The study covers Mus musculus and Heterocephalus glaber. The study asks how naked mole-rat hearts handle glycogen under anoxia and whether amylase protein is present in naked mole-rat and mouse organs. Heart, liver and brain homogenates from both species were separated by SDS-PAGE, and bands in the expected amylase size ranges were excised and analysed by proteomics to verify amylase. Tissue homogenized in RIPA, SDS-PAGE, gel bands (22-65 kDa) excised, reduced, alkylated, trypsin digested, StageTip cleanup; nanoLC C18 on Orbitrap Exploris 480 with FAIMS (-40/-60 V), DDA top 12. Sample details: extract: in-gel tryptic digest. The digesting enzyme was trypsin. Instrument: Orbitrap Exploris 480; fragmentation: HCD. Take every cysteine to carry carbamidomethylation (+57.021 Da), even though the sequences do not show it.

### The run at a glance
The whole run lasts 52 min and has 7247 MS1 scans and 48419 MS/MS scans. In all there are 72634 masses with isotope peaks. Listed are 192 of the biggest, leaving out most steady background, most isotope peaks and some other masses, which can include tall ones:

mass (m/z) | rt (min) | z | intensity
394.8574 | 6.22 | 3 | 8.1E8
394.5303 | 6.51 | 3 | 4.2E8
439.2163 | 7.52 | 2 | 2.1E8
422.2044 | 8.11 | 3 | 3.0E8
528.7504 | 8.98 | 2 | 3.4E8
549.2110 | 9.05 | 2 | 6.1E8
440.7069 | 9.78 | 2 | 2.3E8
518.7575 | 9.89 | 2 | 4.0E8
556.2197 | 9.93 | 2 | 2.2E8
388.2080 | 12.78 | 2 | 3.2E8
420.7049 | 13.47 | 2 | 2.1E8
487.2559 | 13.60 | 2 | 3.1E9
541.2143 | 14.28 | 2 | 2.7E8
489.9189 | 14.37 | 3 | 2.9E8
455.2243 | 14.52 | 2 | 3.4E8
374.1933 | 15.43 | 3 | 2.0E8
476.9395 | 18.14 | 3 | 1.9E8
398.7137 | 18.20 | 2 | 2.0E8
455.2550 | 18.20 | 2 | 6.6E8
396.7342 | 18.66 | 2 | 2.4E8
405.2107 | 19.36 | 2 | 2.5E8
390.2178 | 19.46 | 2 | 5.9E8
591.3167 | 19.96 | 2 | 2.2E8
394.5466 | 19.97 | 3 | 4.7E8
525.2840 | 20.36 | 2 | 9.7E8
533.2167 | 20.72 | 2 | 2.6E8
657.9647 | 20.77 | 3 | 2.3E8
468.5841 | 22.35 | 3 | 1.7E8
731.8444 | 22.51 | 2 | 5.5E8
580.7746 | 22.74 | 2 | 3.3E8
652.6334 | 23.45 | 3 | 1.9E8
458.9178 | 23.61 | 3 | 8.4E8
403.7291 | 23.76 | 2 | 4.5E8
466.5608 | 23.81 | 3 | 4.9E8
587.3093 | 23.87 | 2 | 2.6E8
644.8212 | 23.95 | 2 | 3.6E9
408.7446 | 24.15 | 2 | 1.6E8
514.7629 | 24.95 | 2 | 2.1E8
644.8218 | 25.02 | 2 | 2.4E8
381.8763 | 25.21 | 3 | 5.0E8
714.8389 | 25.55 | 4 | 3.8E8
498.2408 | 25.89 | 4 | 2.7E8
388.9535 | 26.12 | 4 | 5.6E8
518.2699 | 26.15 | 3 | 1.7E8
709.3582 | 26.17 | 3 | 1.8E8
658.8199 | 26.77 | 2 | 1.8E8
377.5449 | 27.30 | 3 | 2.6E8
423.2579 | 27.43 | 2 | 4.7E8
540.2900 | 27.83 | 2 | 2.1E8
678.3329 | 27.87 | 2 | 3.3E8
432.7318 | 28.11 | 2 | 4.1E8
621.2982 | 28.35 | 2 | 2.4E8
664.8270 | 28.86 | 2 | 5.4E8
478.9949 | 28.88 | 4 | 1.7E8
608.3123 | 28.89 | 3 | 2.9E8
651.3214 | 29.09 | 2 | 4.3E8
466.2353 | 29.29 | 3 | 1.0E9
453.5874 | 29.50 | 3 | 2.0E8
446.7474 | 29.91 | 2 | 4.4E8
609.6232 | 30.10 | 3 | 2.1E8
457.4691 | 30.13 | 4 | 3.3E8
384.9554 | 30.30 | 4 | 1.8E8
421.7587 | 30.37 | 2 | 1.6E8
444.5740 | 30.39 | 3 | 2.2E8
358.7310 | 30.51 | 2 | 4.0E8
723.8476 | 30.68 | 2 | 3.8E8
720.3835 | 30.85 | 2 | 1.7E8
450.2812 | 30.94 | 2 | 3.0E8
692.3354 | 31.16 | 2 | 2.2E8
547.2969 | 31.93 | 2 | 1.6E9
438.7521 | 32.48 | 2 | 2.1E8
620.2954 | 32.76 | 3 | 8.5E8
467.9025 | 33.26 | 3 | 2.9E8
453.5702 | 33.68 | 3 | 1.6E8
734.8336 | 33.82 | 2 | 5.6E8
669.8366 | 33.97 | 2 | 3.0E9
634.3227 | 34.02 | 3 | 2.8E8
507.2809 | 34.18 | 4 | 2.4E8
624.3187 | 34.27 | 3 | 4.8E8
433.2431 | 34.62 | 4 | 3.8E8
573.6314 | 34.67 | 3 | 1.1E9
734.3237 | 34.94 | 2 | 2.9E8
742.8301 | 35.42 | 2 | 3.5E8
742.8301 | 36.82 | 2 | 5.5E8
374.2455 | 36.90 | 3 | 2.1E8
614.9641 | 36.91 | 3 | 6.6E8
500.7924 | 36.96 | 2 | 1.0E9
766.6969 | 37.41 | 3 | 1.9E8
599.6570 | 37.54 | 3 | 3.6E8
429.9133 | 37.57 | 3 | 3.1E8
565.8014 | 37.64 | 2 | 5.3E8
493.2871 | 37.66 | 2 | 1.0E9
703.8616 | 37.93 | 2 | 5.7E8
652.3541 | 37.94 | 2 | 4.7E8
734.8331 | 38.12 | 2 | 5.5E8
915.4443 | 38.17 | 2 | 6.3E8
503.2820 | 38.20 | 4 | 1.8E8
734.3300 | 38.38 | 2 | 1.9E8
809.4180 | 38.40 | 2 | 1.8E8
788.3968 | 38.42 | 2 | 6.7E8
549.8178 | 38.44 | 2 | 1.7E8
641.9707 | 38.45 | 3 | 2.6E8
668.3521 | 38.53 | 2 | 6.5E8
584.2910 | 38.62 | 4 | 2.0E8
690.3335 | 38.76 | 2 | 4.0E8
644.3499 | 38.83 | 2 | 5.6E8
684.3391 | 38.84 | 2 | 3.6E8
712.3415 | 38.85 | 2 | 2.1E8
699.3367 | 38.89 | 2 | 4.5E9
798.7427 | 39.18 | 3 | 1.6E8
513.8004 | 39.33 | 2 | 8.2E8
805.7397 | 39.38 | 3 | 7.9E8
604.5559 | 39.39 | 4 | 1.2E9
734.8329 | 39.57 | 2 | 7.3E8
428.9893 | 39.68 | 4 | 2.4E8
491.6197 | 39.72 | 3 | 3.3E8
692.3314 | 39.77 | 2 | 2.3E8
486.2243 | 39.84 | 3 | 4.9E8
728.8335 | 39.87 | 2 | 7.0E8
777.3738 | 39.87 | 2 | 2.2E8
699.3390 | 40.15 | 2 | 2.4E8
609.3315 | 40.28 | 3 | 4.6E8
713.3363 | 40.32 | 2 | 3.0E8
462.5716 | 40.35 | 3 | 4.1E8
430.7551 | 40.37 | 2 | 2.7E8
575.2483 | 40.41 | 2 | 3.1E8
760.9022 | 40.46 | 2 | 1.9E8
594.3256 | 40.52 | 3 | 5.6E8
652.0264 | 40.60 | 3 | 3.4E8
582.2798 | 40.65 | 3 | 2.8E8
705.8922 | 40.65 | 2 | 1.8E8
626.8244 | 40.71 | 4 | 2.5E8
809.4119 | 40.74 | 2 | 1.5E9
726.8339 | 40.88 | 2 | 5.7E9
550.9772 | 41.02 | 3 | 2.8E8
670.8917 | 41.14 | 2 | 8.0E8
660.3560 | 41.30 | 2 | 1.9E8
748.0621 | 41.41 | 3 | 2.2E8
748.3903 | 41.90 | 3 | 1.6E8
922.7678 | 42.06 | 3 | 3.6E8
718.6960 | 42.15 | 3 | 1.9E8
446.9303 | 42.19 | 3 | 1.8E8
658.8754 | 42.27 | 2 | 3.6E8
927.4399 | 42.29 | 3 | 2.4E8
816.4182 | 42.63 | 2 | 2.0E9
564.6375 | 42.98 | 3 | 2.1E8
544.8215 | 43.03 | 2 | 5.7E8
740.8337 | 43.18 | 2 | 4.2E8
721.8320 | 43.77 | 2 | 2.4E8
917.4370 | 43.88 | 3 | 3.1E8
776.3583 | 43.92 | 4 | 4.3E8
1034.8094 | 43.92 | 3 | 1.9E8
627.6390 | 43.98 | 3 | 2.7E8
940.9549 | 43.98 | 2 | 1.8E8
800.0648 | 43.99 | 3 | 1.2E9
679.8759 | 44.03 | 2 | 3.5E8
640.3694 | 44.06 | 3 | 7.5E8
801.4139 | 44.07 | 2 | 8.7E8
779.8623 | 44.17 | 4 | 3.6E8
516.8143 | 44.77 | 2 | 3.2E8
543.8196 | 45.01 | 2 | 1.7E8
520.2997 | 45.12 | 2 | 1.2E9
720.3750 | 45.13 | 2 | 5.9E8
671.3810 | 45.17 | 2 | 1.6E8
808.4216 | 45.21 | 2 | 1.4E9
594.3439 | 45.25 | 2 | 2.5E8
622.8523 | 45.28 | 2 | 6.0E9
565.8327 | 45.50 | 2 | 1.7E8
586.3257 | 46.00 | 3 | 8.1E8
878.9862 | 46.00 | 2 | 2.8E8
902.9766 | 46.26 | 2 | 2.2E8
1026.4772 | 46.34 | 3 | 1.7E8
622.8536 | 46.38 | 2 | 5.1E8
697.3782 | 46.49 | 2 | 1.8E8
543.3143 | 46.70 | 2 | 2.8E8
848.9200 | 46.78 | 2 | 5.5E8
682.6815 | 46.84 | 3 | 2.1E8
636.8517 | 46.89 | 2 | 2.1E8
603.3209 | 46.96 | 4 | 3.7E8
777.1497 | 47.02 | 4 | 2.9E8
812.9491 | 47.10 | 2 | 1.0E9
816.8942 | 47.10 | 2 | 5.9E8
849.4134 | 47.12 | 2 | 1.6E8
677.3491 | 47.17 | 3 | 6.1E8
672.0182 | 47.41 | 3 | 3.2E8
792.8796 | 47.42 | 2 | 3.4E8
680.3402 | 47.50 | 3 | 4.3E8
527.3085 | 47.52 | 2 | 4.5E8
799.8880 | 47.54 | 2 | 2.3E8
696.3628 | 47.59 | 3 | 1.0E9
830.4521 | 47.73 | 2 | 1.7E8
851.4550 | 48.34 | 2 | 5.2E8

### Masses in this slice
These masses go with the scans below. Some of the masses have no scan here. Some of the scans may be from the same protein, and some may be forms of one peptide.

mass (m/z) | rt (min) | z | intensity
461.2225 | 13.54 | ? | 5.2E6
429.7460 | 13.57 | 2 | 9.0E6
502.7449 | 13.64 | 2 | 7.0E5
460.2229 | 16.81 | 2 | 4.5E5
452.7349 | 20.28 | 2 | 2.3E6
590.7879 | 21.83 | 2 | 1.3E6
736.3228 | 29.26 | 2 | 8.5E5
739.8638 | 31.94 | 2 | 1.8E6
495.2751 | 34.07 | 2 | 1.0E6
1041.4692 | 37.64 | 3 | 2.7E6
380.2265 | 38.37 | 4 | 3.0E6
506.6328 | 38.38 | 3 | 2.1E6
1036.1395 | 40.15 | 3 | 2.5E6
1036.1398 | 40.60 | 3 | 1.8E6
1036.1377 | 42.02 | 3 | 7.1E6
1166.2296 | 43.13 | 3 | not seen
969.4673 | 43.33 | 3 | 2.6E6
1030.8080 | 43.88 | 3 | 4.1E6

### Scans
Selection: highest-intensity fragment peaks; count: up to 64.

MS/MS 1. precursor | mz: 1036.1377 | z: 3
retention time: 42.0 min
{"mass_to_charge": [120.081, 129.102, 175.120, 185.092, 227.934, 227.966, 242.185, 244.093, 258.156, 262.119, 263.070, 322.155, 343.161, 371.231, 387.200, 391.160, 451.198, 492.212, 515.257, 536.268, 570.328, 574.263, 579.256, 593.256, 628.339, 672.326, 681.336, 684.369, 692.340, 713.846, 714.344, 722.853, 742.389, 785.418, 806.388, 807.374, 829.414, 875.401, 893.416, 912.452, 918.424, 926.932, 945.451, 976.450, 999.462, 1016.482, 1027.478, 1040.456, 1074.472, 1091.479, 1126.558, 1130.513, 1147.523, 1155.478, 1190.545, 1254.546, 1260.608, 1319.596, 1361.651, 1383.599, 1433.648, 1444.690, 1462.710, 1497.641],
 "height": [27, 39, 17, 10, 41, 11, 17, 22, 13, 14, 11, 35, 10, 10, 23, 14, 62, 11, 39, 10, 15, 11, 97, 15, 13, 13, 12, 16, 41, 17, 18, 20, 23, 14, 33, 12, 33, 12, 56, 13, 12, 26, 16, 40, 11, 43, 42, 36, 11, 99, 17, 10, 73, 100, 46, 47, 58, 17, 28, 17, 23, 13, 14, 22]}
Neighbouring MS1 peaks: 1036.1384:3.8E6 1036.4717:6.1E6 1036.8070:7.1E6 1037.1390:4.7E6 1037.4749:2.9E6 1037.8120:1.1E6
What each peak is: y1 +R = 175.120, y2 +M[Oxidation] = 322.155, y3 +E = 451.198, y4 +Q = 579.256, y5 +I = 692.340, y6 +N = 806.388, y7 +S = 893.416, y8 +M[Oxidation] = 1040.456, y9 +D = 1155.478, y10 +V = 1254.546, y11 +E = 1383.599, y12 +N = 1497.641, b2 +LK = 242.185, b3 +E = 371.231, b5 +AQ = 570.328, b6 +N = 684.369, b7 +T = 785.418, b8 +C = 945.451, b9 +A = 1016.482, b10 +M = 1147.523, b10^2 = 574.263, b11 +L = 1260.608, b12 +T = 1361.651, b12^2 = 681.336, b13 +T = 1462.710, b16^2 +FNE = 926.932, b17^2 +V = 976.450, y2-CH4SO = 258.156, y3-CH4SO = 387.200, y4-CH4SO = 515.257, y5-CH4SO = 628.339, y6-CH4SO = 742.389, y7-CH4SO = 829.414, y7-H2O = 875.401, y9-CH4SO = 1091.479, y10-CH4SO = 1190.545, b9-NH3 = 999.462, b10-NH3 = 1130.513, b12-H2O^2 = 672.326, b13-H2O = 1444.690, b13-H2O^2 = 722.853, b16-NH3^2 = 918.424, b23-H2O^2 = 1319.596, internal NE = 244.093, internal FN = 262.119, internal DM[Oxidation] = 263.070, internal NEV = 343.161, internal FNE = 391.160, internal TFNE = 492.212, F immonium = 120.081
Candidates, best first: {"LKEAQNTCAMLTTFNEVDM[Oxidation]SNIQEM[Oxidation]R": 0.99}

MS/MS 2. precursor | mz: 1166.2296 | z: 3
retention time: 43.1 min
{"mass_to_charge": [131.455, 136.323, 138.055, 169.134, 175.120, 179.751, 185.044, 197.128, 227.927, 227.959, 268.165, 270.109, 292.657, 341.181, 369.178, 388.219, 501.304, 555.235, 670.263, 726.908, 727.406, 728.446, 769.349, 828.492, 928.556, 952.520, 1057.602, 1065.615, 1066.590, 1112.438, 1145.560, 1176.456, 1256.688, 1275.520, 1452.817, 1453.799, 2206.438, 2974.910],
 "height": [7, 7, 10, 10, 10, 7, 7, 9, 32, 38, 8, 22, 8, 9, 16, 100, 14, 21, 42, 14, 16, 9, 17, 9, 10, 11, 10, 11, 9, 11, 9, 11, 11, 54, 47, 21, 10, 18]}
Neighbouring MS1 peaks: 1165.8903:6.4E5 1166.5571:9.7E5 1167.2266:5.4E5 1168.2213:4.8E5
What each peak is: y4 = 388.219, y5 +I = 501.304, y9 = 928.556, y10 +E = 1057.602, y12 +AQ = 1256.688, y14 +PV = 1452.817, y14^2 = 726.908, b11 = 1176.456, b12 +V = 1275.520, internal PVA = 268.165, internal DGP = 270.109, internal DVPG = 369.178, y14^2 isotope = 727.406
Candidates, best first: {"M[Oxidation]DDGPEKANSDVPGDVADDVPVAQETVQVIPGSK at M+1": 0.55}

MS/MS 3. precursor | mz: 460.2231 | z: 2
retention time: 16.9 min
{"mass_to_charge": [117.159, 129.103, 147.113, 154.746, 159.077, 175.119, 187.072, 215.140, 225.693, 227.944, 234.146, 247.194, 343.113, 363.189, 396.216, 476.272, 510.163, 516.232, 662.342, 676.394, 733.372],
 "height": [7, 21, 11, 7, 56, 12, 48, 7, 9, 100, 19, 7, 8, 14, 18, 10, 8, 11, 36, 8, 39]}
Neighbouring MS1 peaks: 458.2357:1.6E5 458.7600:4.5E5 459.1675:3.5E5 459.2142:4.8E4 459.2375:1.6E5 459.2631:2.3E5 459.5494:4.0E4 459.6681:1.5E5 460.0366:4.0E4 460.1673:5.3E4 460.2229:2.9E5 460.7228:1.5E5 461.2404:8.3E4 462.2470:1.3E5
What each peak is: y1 +K = 147.113, y2 +S = 234.146, y3 +E = 363.189, y4 +L = 476.272, y6 +GE = 662.342, y7 +A = 733.372, b2 +DA = 187.072, y1-H2O = 129.103, a2 = 159.077
Candidates, best first: {"DAAGELESK": 0.99}

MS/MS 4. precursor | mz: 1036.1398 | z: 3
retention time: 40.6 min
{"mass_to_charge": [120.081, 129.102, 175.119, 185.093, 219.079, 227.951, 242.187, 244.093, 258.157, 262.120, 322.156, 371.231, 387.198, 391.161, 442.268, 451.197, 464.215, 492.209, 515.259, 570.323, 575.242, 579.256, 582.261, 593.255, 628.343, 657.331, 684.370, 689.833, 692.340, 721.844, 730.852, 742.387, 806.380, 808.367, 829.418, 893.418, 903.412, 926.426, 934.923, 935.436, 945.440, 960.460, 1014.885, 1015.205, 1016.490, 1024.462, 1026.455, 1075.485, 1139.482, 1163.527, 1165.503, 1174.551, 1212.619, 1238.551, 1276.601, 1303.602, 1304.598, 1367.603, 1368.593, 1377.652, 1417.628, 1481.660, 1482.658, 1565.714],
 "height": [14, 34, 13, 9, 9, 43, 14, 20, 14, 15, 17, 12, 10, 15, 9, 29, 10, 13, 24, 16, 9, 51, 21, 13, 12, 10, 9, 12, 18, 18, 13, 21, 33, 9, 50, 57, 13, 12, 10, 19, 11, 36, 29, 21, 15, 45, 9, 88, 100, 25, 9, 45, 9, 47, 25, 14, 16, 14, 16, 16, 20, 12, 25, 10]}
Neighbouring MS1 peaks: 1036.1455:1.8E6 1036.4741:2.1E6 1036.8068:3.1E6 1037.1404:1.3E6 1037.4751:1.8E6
Same precursor as scan 1. A modification may sit on another residue here, which would move the fragments between the two sites. The peaks in common include that scan's b9, y1, y2, y3, y4, y5, y6 and y7.
What each peak is: y1 +R = 175.119, y2 +M[Oxidation] = 322.156, y3 +E = 451.197, y4 +Q = 579.256, y5 +I = 692.340, y6 +N = 806.380, y7 +S = 893.418, y8 +M = 1024.462, y9 +D = 1139.482, y10 +V = 1238.551, y11 +E = 1367.603, y12 +N = 1481.660, y23^2 = 1368.593, b2 +LK = 242.187, b3 +E = 371.231, b4 +A = 442.268, b5 +Q = 570.323, b6 +N = 684.370, b8 +TC = 945.440, b9 +A = 1016.490, b10 +M[Oxidation] = 1163.527, b10^2 = 582.261, b11 +L = 1276.601, b12 +T = 1377.652, b16^2 = 934.923, y2-CH4SO = 258.157, y3-CH4SO = 387.198, y4-CH4SO = 515.259, y5-CH4SO = 628.343, y6-CH4SO = 742.387, y7-CH4SO = 829.418, y8-CH4SO = 960.460, y9-CH4SO = 1075.485, y10-CH4SO = 1174.551, y11-CH4SO = 1303.602, b8-H2O^2 = 464.215, b13-H2O^2 = 730.852, b16-NH3^2 = 926.426, internal AM[Oxidation] = 219.079, internal NE = 244.093, internal FN = 262.120, internal FNE = 391.161, internal TFNE = 492.209, F immonium = 120.081, y11-CH4SO isotope = 1304.598
Candidates, best first: {"LKEAQNTCAM[Oxidation]LTTFNEVDMSNIQEM[Oxidation]R": 0.99}

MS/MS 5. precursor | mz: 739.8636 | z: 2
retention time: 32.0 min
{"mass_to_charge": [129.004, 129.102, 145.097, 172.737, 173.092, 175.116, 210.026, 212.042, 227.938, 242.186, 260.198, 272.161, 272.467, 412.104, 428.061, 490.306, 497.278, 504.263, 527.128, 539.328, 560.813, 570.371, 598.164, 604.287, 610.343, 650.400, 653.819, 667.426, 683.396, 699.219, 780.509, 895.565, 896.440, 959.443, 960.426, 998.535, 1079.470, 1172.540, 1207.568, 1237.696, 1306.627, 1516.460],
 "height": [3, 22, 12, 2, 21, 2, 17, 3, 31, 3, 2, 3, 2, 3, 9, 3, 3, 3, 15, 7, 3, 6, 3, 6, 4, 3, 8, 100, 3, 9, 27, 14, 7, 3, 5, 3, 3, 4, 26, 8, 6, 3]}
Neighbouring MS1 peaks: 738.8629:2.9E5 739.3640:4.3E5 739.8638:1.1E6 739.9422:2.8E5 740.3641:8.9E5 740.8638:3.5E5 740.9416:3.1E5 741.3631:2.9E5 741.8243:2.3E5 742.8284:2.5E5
What each peak is: -
Candidates, best first: unassigned

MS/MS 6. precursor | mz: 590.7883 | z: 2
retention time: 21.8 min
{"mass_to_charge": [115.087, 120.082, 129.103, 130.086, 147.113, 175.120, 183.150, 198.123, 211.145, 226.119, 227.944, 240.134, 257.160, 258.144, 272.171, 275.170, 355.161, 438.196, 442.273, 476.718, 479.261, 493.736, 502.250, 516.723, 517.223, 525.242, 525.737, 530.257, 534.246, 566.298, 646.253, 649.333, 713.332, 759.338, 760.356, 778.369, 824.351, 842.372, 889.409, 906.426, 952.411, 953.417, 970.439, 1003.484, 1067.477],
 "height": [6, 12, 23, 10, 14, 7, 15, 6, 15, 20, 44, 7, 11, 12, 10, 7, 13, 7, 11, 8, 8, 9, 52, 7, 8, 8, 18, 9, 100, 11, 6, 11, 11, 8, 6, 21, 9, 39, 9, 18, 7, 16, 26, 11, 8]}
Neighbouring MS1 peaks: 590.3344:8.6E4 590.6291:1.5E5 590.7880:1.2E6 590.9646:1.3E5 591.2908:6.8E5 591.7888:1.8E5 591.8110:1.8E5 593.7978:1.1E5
What each peak is: y1 +K = 147.113, y2 +Q = 275.170, y4 +GF = 479.261, y5 +S = 566.298, y6 +M[Oxidation] = 713.332, y7 +E = 842.372, y8 +Q = 970.439, y9 +P = 1067.477, y9^2 = 534.246, b2 +LP = 211.145, b7 = 759.338, y1-H2O = 129.103, y1-NH3 = 130.086, y2-H2O = 257.160, y2-NH3 = 258.144, y6-CH4SO = 649.333, y7-H2O = 824.351, y8-H2O = 952.411, y8-NH3 = 953.417, y8-H2O^2 = 476.718, y9-CH4SO = 1003.484, y9-CH4SO^2 = 502.250, y9-H2O^2 = 525.242, y9-NH3^2 = 525.737, a2 = 183.150, internal PQ-CO = 198.123, internal PQ = 226.119, internal PQE = 355.161, internal PQEM[Oxidation]SG = 646.253, F immonium = 120.082
Candidates, best first: {"LPQEM[Oxidation]SGFQK": 0.99}

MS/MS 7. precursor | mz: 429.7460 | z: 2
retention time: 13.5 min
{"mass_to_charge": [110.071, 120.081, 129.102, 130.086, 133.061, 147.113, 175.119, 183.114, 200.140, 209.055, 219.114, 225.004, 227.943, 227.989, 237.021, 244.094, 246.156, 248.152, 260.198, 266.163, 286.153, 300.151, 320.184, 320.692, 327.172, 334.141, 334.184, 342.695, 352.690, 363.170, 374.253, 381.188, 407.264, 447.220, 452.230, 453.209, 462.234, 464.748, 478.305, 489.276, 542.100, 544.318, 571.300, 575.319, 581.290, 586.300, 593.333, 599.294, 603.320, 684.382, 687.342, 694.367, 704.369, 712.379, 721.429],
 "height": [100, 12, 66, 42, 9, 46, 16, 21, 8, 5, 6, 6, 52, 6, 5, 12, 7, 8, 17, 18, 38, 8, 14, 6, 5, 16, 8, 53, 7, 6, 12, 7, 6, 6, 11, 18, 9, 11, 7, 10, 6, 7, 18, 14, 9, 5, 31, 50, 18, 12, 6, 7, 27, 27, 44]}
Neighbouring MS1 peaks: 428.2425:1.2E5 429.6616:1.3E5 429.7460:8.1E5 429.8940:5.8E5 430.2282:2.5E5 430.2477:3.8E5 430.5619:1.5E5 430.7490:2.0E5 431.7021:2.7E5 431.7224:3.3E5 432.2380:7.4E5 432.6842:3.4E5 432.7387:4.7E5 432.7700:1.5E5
What each peak is: y1 +K = 147.113, y2 +L = 260.198, y3 +F = 407.264, y4 +A = 478.305, y5 +D = 593.333, y6 +K = 721.429, b2 +HK = 266.163, b3 +D = 381.188, b4 +A = 452.230, b5 +F = 599.294, b5^2 = 300.151, b6 +L = 712.379, y1-H2O = 129.102, y1-NH3 = 130.086, y5-H2O = 575.319, b2-H2O = 248.152, b5-H2O = 581.290, b6-H2O = 694.367, a5 = 571.300, a6 = 684.382, internal AF = 219.114, internal DAF = 334.141, internal KDAF = 462.234, H immonium = 110.071, F immonium = 120.081
Candidates, best first: {"HKDAFLK": 0.99}

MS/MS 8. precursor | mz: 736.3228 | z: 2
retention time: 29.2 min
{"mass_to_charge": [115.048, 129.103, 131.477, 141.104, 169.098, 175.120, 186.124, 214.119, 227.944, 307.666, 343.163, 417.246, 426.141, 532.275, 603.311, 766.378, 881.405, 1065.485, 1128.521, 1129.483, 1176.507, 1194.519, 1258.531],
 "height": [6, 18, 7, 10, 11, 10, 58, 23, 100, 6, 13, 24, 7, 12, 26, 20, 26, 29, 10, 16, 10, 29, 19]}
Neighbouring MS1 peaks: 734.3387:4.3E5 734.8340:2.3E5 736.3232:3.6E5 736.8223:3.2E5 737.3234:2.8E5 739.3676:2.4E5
What each peak is: y1 +R = 175.120, y3 +IE = 417.246, y4 +D = 532.275, y5 +A = 603.311, y6 +Y = 766.378, y7 +N[Deamidated] = 881.405, y9 +TM[Oxidation] = 1129.483, y10 +E = 1258.531, b2 +NV = 214.119, b3 +E = 343.163, y9-CH4SO = 1065.485, a2 = 186.124
Candidates, best first: {"NVETM[Oxidation]N[Deamidated]YADIER": 0.99}

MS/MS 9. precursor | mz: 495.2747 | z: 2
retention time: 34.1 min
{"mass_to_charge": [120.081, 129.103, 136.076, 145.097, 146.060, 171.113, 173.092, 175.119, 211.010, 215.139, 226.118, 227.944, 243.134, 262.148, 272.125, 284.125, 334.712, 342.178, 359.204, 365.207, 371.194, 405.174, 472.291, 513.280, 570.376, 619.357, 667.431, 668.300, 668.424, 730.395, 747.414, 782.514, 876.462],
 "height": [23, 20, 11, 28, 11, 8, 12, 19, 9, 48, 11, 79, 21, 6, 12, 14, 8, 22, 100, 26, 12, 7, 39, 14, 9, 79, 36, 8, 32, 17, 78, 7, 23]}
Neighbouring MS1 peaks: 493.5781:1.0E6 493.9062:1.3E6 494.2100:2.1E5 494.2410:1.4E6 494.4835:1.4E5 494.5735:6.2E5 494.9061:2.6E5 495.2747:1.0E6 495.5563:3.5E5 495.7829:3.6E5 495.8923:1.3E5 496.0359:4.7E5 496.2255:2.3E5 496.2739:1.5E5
What each peak is: y1 +R = 175.119, y2 +S = 262.148, y3 +P = 359.204, y4 +I = 472.291, y5 +F = 619.357, y6 +Q = 747.414, y7 +E = 876.462, b2 +LE = 243.134, b3 +Q = 371.194, y3-NH3 = 342.178, y6-NH3 = 730.395, y6-H2O^2 = 365.207, a2 = 215.139, F immonium = 120.081
Candidates, best first: {"LEQFIPSR": 0.99}

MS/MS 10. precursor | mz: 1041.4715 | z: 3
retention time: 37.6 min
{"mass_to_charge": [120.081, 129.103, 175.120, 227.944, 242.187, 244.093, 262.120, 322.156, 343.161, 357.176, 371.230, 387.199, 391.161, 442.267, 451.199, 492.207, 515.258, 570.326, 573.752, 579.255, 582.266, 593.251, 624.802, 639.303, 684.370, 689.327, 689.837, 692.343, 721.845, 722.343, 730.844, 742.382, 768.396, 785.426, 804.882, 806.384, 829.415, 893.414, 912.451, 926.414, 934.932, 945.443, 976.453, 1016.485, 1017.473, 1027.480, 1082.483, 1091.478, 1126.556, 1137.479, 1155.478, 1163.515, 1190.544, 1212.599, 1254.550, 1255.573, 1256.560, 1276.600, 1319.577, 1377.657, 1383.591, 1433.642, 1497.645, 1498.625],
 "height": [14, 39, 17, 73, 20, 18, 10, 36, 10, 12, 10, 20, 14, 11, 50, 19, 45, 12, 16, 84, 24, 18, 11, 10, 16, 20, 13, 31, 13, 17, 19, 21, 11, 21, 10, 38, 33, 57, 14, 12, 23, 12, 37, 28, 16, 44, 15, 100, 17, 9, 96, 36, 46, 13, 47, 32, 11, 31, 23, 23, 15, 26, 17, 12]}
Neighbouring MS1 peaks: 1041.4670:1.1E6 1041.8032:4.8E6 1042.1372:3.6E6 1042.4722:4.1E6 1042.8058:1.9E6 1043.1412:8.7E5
Relative to scan 4, this peptide measures about 16.00 Da heavier. Shared peaks include that scan's b8, b9, b10, b10^2, b11, b12, b16^2 and y1. Shifted by that mass: that scan's y9 to 1155.478, y10 to 1254.550, y11 to 1383.591, y12 to 1497.645.
What each peak is: y1 +R = 175.120, y9 = 1155.478, y10 +V = 1254.550, y11 +E = 1383.591, y12 +N = 1497.645, b2 +LK = 242.187, b3 +E = 371.230, b4 +A = 442.267, b5 +Q = 570.326, b6 +N = 684.370, b8 +TC = 945.443, b9 +A = 1016.485, b10 +M[Oxidation] = 1163.515, b10^2 = 582.266, b11 +L = 1276.600, b12 +T = 1377.657, b12^2 = 689.327, b16^2 = 934.932, y9-H2O = 1137.479, b7-NH3 = 768.396, b10-NH3^2 = 573.752, b11-CH4SO = 1212.599, b13-H2O^2 = 730.844, b14-NH3^2 = 804.882, b16-NH3^2 = 926.414, internal NEV = 343.161, internal FNE = 391.161, internal TFNE = 492.207, F immonium = 120.081
Candidates, best first: {"LKEAQNTCAM[Oxidation]LTTFNEVDM[Dioxidation]SNIQEMR": 0.65, "LKEAQNTCAM[Oxidation]LTTFNEVDMSNIQEM[Dioxidation]R": 0.25}
Localization is not certain.

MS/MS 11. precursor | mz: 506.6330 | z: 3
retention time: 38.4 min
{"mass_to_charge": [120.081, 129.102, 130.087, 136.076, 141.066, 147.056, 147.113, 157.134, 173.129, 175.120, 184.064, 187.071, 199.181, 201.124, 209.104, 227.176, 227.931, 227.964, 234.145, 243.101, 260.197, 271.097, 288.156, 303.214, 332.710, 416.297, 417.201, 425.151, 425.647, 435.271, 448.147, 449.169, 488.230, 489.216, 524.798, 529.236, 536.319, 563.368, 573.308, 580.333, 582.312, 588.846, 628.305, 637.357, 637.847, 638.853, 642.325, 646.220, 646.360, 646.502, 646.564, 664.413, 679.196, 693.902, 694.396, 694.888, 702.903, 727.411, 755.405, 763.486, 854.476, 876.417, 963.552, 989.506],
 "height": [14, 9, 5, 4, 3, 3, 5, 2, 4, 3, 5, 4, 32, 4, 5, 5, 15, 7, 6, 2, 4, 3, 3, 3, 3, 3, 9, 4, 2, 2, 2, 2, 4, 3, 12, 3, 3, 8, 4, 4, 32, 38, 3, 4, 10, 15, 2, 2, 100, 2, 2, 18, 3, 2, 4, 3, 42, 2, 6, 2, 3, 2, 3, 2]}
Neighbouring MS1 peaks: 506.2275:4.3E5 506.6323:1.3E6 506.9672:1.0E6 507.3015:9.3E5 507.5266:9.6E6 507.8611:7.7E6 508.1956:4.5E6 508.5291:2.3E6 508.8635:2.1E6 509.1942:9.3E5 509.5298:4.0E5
What each peak is: y1 +K = 147.113, y2 +R = 303.214, y3 +L = 416.297, y4 +F = 563.368, y5 +T = 664.413, y5^2 = 332.710, y6 +V = 763.486, y8 +EA = 963.552, y10^2 +GR = 588.846, y11^2 +D = 646.360, y12^2 +I = 702.903, b2 +LI = 227.176, b7 = 755.405, b8 +V = 854.476, y1-H2O = 129.102, y1-NH3 = 130.087, y10-NH3^2 = 580.333, y11-H2O^2 = 637.357, y11-NH3^2 = 637.847, y12-H2O^2 = 693.902, y12-NH3^2 = 694.396, a2 = 199.181, a7 = 727.411, internal VT-CO = 173.129, internal VT = 201.124, F immonium = 120.081
Candidates, best first: {"LIDGREAVTFLRK": 0.99}

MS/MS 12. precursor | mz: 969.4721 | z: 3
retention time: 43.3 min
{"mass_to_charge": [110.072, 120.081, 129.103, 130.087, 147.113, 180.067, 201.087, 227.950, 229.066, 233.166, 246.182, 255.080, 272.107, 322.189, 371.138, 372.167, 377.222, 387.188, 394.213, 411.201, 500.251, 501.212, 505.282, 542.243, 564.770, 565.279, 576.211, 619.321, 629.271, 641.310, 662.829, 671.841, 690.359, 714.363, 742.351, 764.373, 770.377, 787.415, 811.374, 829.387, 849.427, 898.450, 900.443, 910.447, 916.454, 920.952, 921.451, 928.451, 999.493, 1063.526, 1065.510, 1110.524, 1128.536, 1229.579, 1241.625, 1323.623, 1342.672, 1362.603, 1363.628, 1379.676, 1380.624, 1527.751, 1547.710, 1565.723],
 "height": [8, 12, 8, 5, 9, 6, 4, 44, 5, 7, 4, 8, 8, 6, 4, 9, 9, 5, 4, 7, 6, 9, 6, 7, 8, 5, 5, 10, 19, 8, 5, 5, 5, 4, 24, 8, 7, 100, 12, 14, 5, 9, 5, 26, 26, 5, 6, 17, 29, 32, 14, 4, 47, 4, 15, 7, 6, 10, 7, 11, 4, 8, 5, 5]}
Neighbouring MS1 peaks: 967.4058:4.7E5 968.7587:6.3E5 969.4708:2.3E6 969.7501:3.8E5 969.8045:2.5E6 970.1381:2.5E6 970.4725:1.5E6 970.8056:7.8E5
What each peak is: y2 +FR = 322.189, y4 +QD = 565.279, y7 +GLN = 849.427, y24^2 = 1379.676, b8 = 928.451, b9 +H = 1065.510, b16^2 = 920.952, b8-H2O = 910.447, b11-H2O = 1241.625, a2 = 233.166, H immonium = 110.072, F immonium = 120.081, b16^2 isotope = 921.451
Candidates, best first: {"FISEQVSHHPPISAFYSEGLNQDFR at M+1": 0.75}

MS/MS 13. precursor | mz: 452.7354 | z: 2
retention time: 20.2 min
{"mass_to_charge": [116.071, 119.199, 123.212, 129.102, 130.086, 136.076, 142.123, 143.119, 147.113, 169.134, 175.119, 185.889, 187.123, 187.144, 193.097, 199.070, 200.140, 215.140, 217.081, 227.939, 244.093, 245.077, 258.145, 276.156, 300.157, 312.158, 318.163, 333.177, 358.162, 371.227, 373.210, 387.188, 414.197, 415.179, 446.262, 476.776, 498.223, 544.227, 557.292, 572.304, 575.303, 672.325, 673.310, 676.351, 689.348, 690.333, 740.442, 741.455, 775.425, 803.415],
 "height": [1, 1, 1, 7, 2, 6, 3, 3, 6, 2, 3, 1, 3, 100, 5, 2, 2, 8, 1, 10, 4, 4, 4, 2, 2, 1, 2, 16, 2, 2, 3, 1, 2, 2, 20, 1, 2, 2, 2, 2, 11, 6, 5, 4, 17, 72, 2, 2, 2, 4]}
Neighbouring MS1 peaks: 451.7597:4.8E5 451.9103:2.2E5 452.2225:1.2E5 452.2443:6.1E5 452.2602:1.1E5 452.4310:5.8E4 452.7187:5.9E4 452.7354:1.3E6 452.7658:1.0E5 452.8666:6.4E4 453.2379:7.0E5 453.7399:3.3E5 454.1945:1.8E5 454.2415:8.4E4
What each peak is: y1 +K = 147.113, y2 +E = 276.156, y3 +G = 333.177, y4 +L = 446.262, y5 +E = 575.303, y6 +N[Deamidated] = 690.333, y7 +I = 803.415, b2 +TI = 215.140, y1-H2O = 129.102, y1-NH3 = 130.086, y2-H2O = 258.145, y5-H2O = 557.292, y6-H2O = 672.325, y6-NH3 = 673.310, b3-H2O = 312.158, a2 = 187.144, internal N[Deamidated]E-CO = 217.081, internal N[Deamidated]E = 245.077, internal ELG = 300.157, internal IN[Deamidated]E = 358.162
Candidates, best first: {"TIN[Deamidated]ELGEK": 0.99}

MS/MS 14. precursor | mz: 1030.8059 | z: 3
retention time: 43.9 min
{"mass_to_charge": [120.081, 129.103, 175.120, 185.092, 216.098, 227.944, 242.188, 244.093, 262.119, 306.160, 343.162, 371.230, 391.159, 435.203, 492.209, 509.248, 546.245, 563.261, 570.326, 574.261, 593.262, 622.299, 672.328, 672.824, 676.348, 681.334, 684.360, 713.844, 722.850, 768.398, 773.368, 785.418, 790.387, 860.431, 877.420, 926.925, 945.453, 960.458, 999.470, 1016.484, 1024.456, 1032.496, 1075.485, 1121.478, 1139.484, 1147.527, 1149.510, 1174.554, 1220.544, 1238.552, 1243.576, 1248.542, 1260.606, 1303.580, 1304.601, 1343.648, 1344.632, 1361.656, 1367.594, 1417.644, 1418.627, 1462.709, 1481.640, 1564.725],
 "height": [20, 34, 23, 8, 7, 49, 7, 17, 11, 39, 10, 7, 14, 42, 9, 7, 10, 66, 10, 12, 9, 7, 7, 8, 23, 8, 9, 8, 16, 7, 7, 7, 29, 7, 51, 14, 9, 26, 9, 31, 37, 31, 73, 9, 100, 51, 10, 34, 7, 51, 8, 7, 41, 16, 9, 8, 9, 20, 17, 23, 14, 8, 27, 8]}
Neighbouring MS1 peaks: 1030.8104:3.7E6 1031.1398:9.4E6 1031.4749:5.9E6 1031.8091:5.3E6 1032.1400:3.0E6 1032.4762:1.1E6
Relative to scan 1, the neutral mass is about 16.00 Da lighter. Recurring here: scan 1's b10, b10^2, b11, b12, b12^2, b13, b16^2 and y1. Shifted by that mass: that scan's y2 to 306.160, y3 to 435.203, y4 to 563.261, y5 to 676.348, y6 to 790.387.
What each peak is: y1 +R = 175.120, y2 +M = 306.160, y3 +E = 435.203, y4 +Q = 563.261, y5 +I = 676.348, y6 +N = 790.387, y7 +S = 877.420, y8 +M[Oxidation] = 1024.456, y9 +D = 1139.484, y10 +V = 1238.552, y11 +E = 1367.594, y12 +N = 1481.640, b2 +LK = 242.188, b3 +E = 371.230, b5 +AQ = 570.326, b7 +NT = 785.418, b8 +C = 945.453, b9 +A = 1016.484, b10 +M = 1147.527, b10^2 = 574.261, b11 +L = 1260.606, b12 +T = 1361.656, b12^2 = 681.334, b13 +T = 1462.709, b16^2 +FNE = 926.925, y6-NH3 = 773.368, y8-CH4SO = 960.458, y9-CH4SO = 1075.485, y9-H2O = 1121.478, y10-CH4SO = 1174.554, y10-H2O = 1220.544, y12-CH4SO = 1417.644, b7-NH3 = 768.398, b11-NH3 = 1243.576, b11-NH3^2 = 622.299, b12-H2O = 1343.648, b12-NH3 = 1344.632, b12-H2O^2 = 672.328, b12-NH3^2 = 672.824, b13-H2O^2 = 722.850, internal NT = 216.098, internal NE = 244.093, internal FN = 262.119, internal NEV = 343.162, internal FNE = 391.159, internal TFNE = 492.209, F immonium = 120.081
Candidates, best first: {"LKEAQNTCAMLTTFNEVDM[Oxidation]SNIQEMR": 0.95}

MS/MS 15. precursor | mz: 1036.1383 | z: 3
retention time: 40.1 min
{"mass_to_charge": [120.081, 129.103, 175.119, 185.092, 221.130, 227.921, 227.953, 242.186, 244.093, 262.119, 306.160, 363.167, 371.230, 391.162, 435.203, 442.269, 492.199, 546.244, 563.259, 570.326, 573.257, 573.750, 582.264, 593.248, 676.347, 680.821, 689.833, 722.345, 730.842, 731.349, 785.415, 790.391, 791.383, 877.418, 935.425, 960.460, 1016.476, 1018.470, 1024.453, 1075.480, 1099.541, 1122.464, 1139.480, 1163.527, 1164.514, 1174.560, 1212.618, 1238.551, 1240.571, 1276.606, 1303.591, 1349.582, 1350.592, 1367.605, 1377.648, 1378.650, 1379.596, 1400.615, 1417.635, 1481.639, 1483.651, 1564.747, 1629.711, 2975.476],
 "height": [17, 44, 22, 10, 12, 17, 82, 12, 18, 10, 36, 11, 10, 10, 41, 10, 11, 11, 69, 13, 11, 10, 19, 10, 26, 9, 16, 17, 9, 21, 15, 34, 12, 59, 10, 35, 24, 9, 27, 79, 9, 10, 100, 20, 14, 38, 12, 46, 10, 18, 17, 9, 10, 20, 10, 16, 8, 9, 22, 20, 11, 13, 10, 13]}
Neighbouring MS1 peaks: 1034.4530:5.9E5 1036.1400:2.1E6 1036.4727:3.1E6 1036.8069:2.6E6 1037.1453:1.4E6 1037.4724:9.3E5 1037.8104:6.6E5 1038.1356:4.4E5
The same precursor as scan 1, but 2 min earlier. A modification may sit on another residue here, which would move the fragments between the two sites. Recurring here: that scan's b2, b3, b5, b7, b9 and y1.
What each peak is: y1 +R = 175.119, y2 +M = 306.160, y3 +E = 435.203, y4 +Q = 563.259, y5 +I = 676.347, y6 +N = 790.391, y7 +S = 877.418, y8 +M[Oxidation] = 1024.453, y9 +D = 1139.480, y10 +V = 1238.551, y11 +E = 1367.605, y12 +N = 1481.639, b2 +LK = 242.186, b3 +E = 371.230, b4 +A = 442.269, b5 +Q = 570.326, b7 +NT = 785.415, b9 +CA = 1016.476, b10 +M[Oxidation] = 1163.527, b10^2 = 582.264, b11 +L = 1276.606, b12 +T = 1377.648, y4-NH3 = 546.244, y8-CH4SO = 960.460, y9-CH4SO = 1075.480, y9-NH3 = 1122.464, y10-CH4SO = 1174.560, y11-CH4SO = 1303.591, y11-H2O = 1349.582, y11-NH3 = 1350.592, y12-CH4SO = 1417.635, b10-H2O^2 = 573.257, b10-NH3^2 = 573.750, b12-NH3^2 = 680.821, b13-H2O^2 = 730.842, b13-NH3^2 = 731.349, internal NE = 244.093, internal FN = 262.119, internal TFN = 363.167, internal FNE = 391.162, F immonium = 120.081, b12 isotope = 1378.650
Candidates, best first: {"LKEAQNTCAM[Oxidation]LTTFNEVDM[Oxidation]SNIQEMR": 0.99}

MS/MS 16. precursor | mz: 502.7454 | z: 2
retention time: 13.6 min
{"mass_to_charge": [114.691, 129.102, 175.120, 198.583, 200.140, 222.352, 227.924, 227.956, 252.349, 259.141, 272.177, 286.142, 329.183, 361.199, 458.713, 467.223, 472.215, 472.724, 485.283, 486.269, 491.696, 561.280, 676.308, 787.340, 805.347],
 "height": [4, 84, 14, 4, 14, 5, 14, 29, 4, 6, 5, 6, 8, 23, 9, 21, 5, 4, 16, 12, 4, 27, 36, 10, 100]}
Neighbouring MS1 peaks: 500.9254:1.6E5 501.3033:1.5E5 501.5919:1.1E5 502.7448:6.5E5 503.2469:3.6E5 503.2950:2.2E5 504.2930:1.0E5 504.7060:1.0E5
What each peak is: y1 +R = 175.120, y2 +W = 361.199, y4 +AE = 561.280, y5 +D = 676.308, y6 +E = 805.347, y7^2 +K = 467.223, b2 +AK = 200.140, b3 +E = 329.183, y6-H2O = 787.340, y7-NH3^2 = 458.713
Candidates, best first: {"AKEDAEWR": 0.99}

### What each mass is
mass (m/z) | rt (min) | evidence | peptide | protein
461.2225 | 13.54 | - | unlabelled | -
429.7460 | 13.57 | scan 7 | HKDAFLK | Dlst
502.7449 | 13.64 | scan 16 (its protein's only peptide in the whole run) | AKEDAEWR | Osbpl2 (rests on one peptide)
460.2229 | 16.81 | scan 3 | DAAGELESK | Chka
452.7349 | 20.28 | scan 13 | TIN[Deamidated]ELGEK | Dlst
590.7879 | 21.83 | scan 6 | LPQEM[Oxidation]SGFQK | Cr1l
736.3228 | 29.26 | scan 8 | NVETM[Oxidation]N[Deamidated]YADIER | Dlst
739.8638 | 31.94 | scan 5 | unlabelled | -
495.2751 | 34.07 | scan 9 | LEQFIPSR | Chka
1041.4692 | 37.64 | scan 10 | LKEAQNTCAM[Oxidation]LTTFNEVDM[Dioxidation]SNIQEMR (site uncertain) | Dlst
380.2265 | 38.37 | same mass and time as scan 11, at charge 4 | LIDGREAVTFLRK | Dlst
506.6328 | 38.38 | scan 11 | LIDGREAVTFLRK | Dlst
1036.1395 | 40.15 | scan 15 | LKEAQNTCAM[Oxidation]LTTFNEVDM[Oxidation]SNIQEMR | Dlst
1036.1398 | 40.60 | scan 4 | LKEAQNTCAM[Oxidation]LTTFNEVDMSNIQEM[Oxidation]R | Dlst
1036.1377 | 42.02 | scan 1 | LKEAQNTCAMLTTFNEVDM[Oxidation]SNIQEM[Oxidation]R | Dlst
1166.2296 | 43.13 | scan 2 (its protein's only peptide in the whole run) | M[Oxidation]DDGPEKANSDVPGDVADDVPVAQETVQVIPGSK at M+1 (uncertain) | Osbpl2, if the peptide is right (rests on one peptide)
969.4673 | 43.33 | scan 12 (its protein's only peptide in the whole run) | FISEQVSHHPPISAFYSEGLNQDFR at M+1 (uncertain) | Osbpl2, if the peptide is right (rests on one peptide)
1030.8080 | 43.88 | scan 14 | LKEAQNTCAMLTTFNEVDM[Oxidation]SNIQEMR | Dlst

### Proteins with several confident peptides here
- Scans 1, 4, 7, 8, 10, 11, 13, 14 and 15: 5 peptides of Dihydrolipoyllysine-residue succinyltransferase component of 2-oxoglutarate dehydrogenase complex, mitochondrial (Dlst, Q9D2G2, Mus musculus). These scans cover residues 239-264, 267-273, 335-354 and 427-439 of its 454 residues.
- Scans 3 and 9: 2 peptides of Choline kinase alpha (Chka, O54804, Mus musculus). These scans cover residues 37-45 and 201-208 of its 453 residues.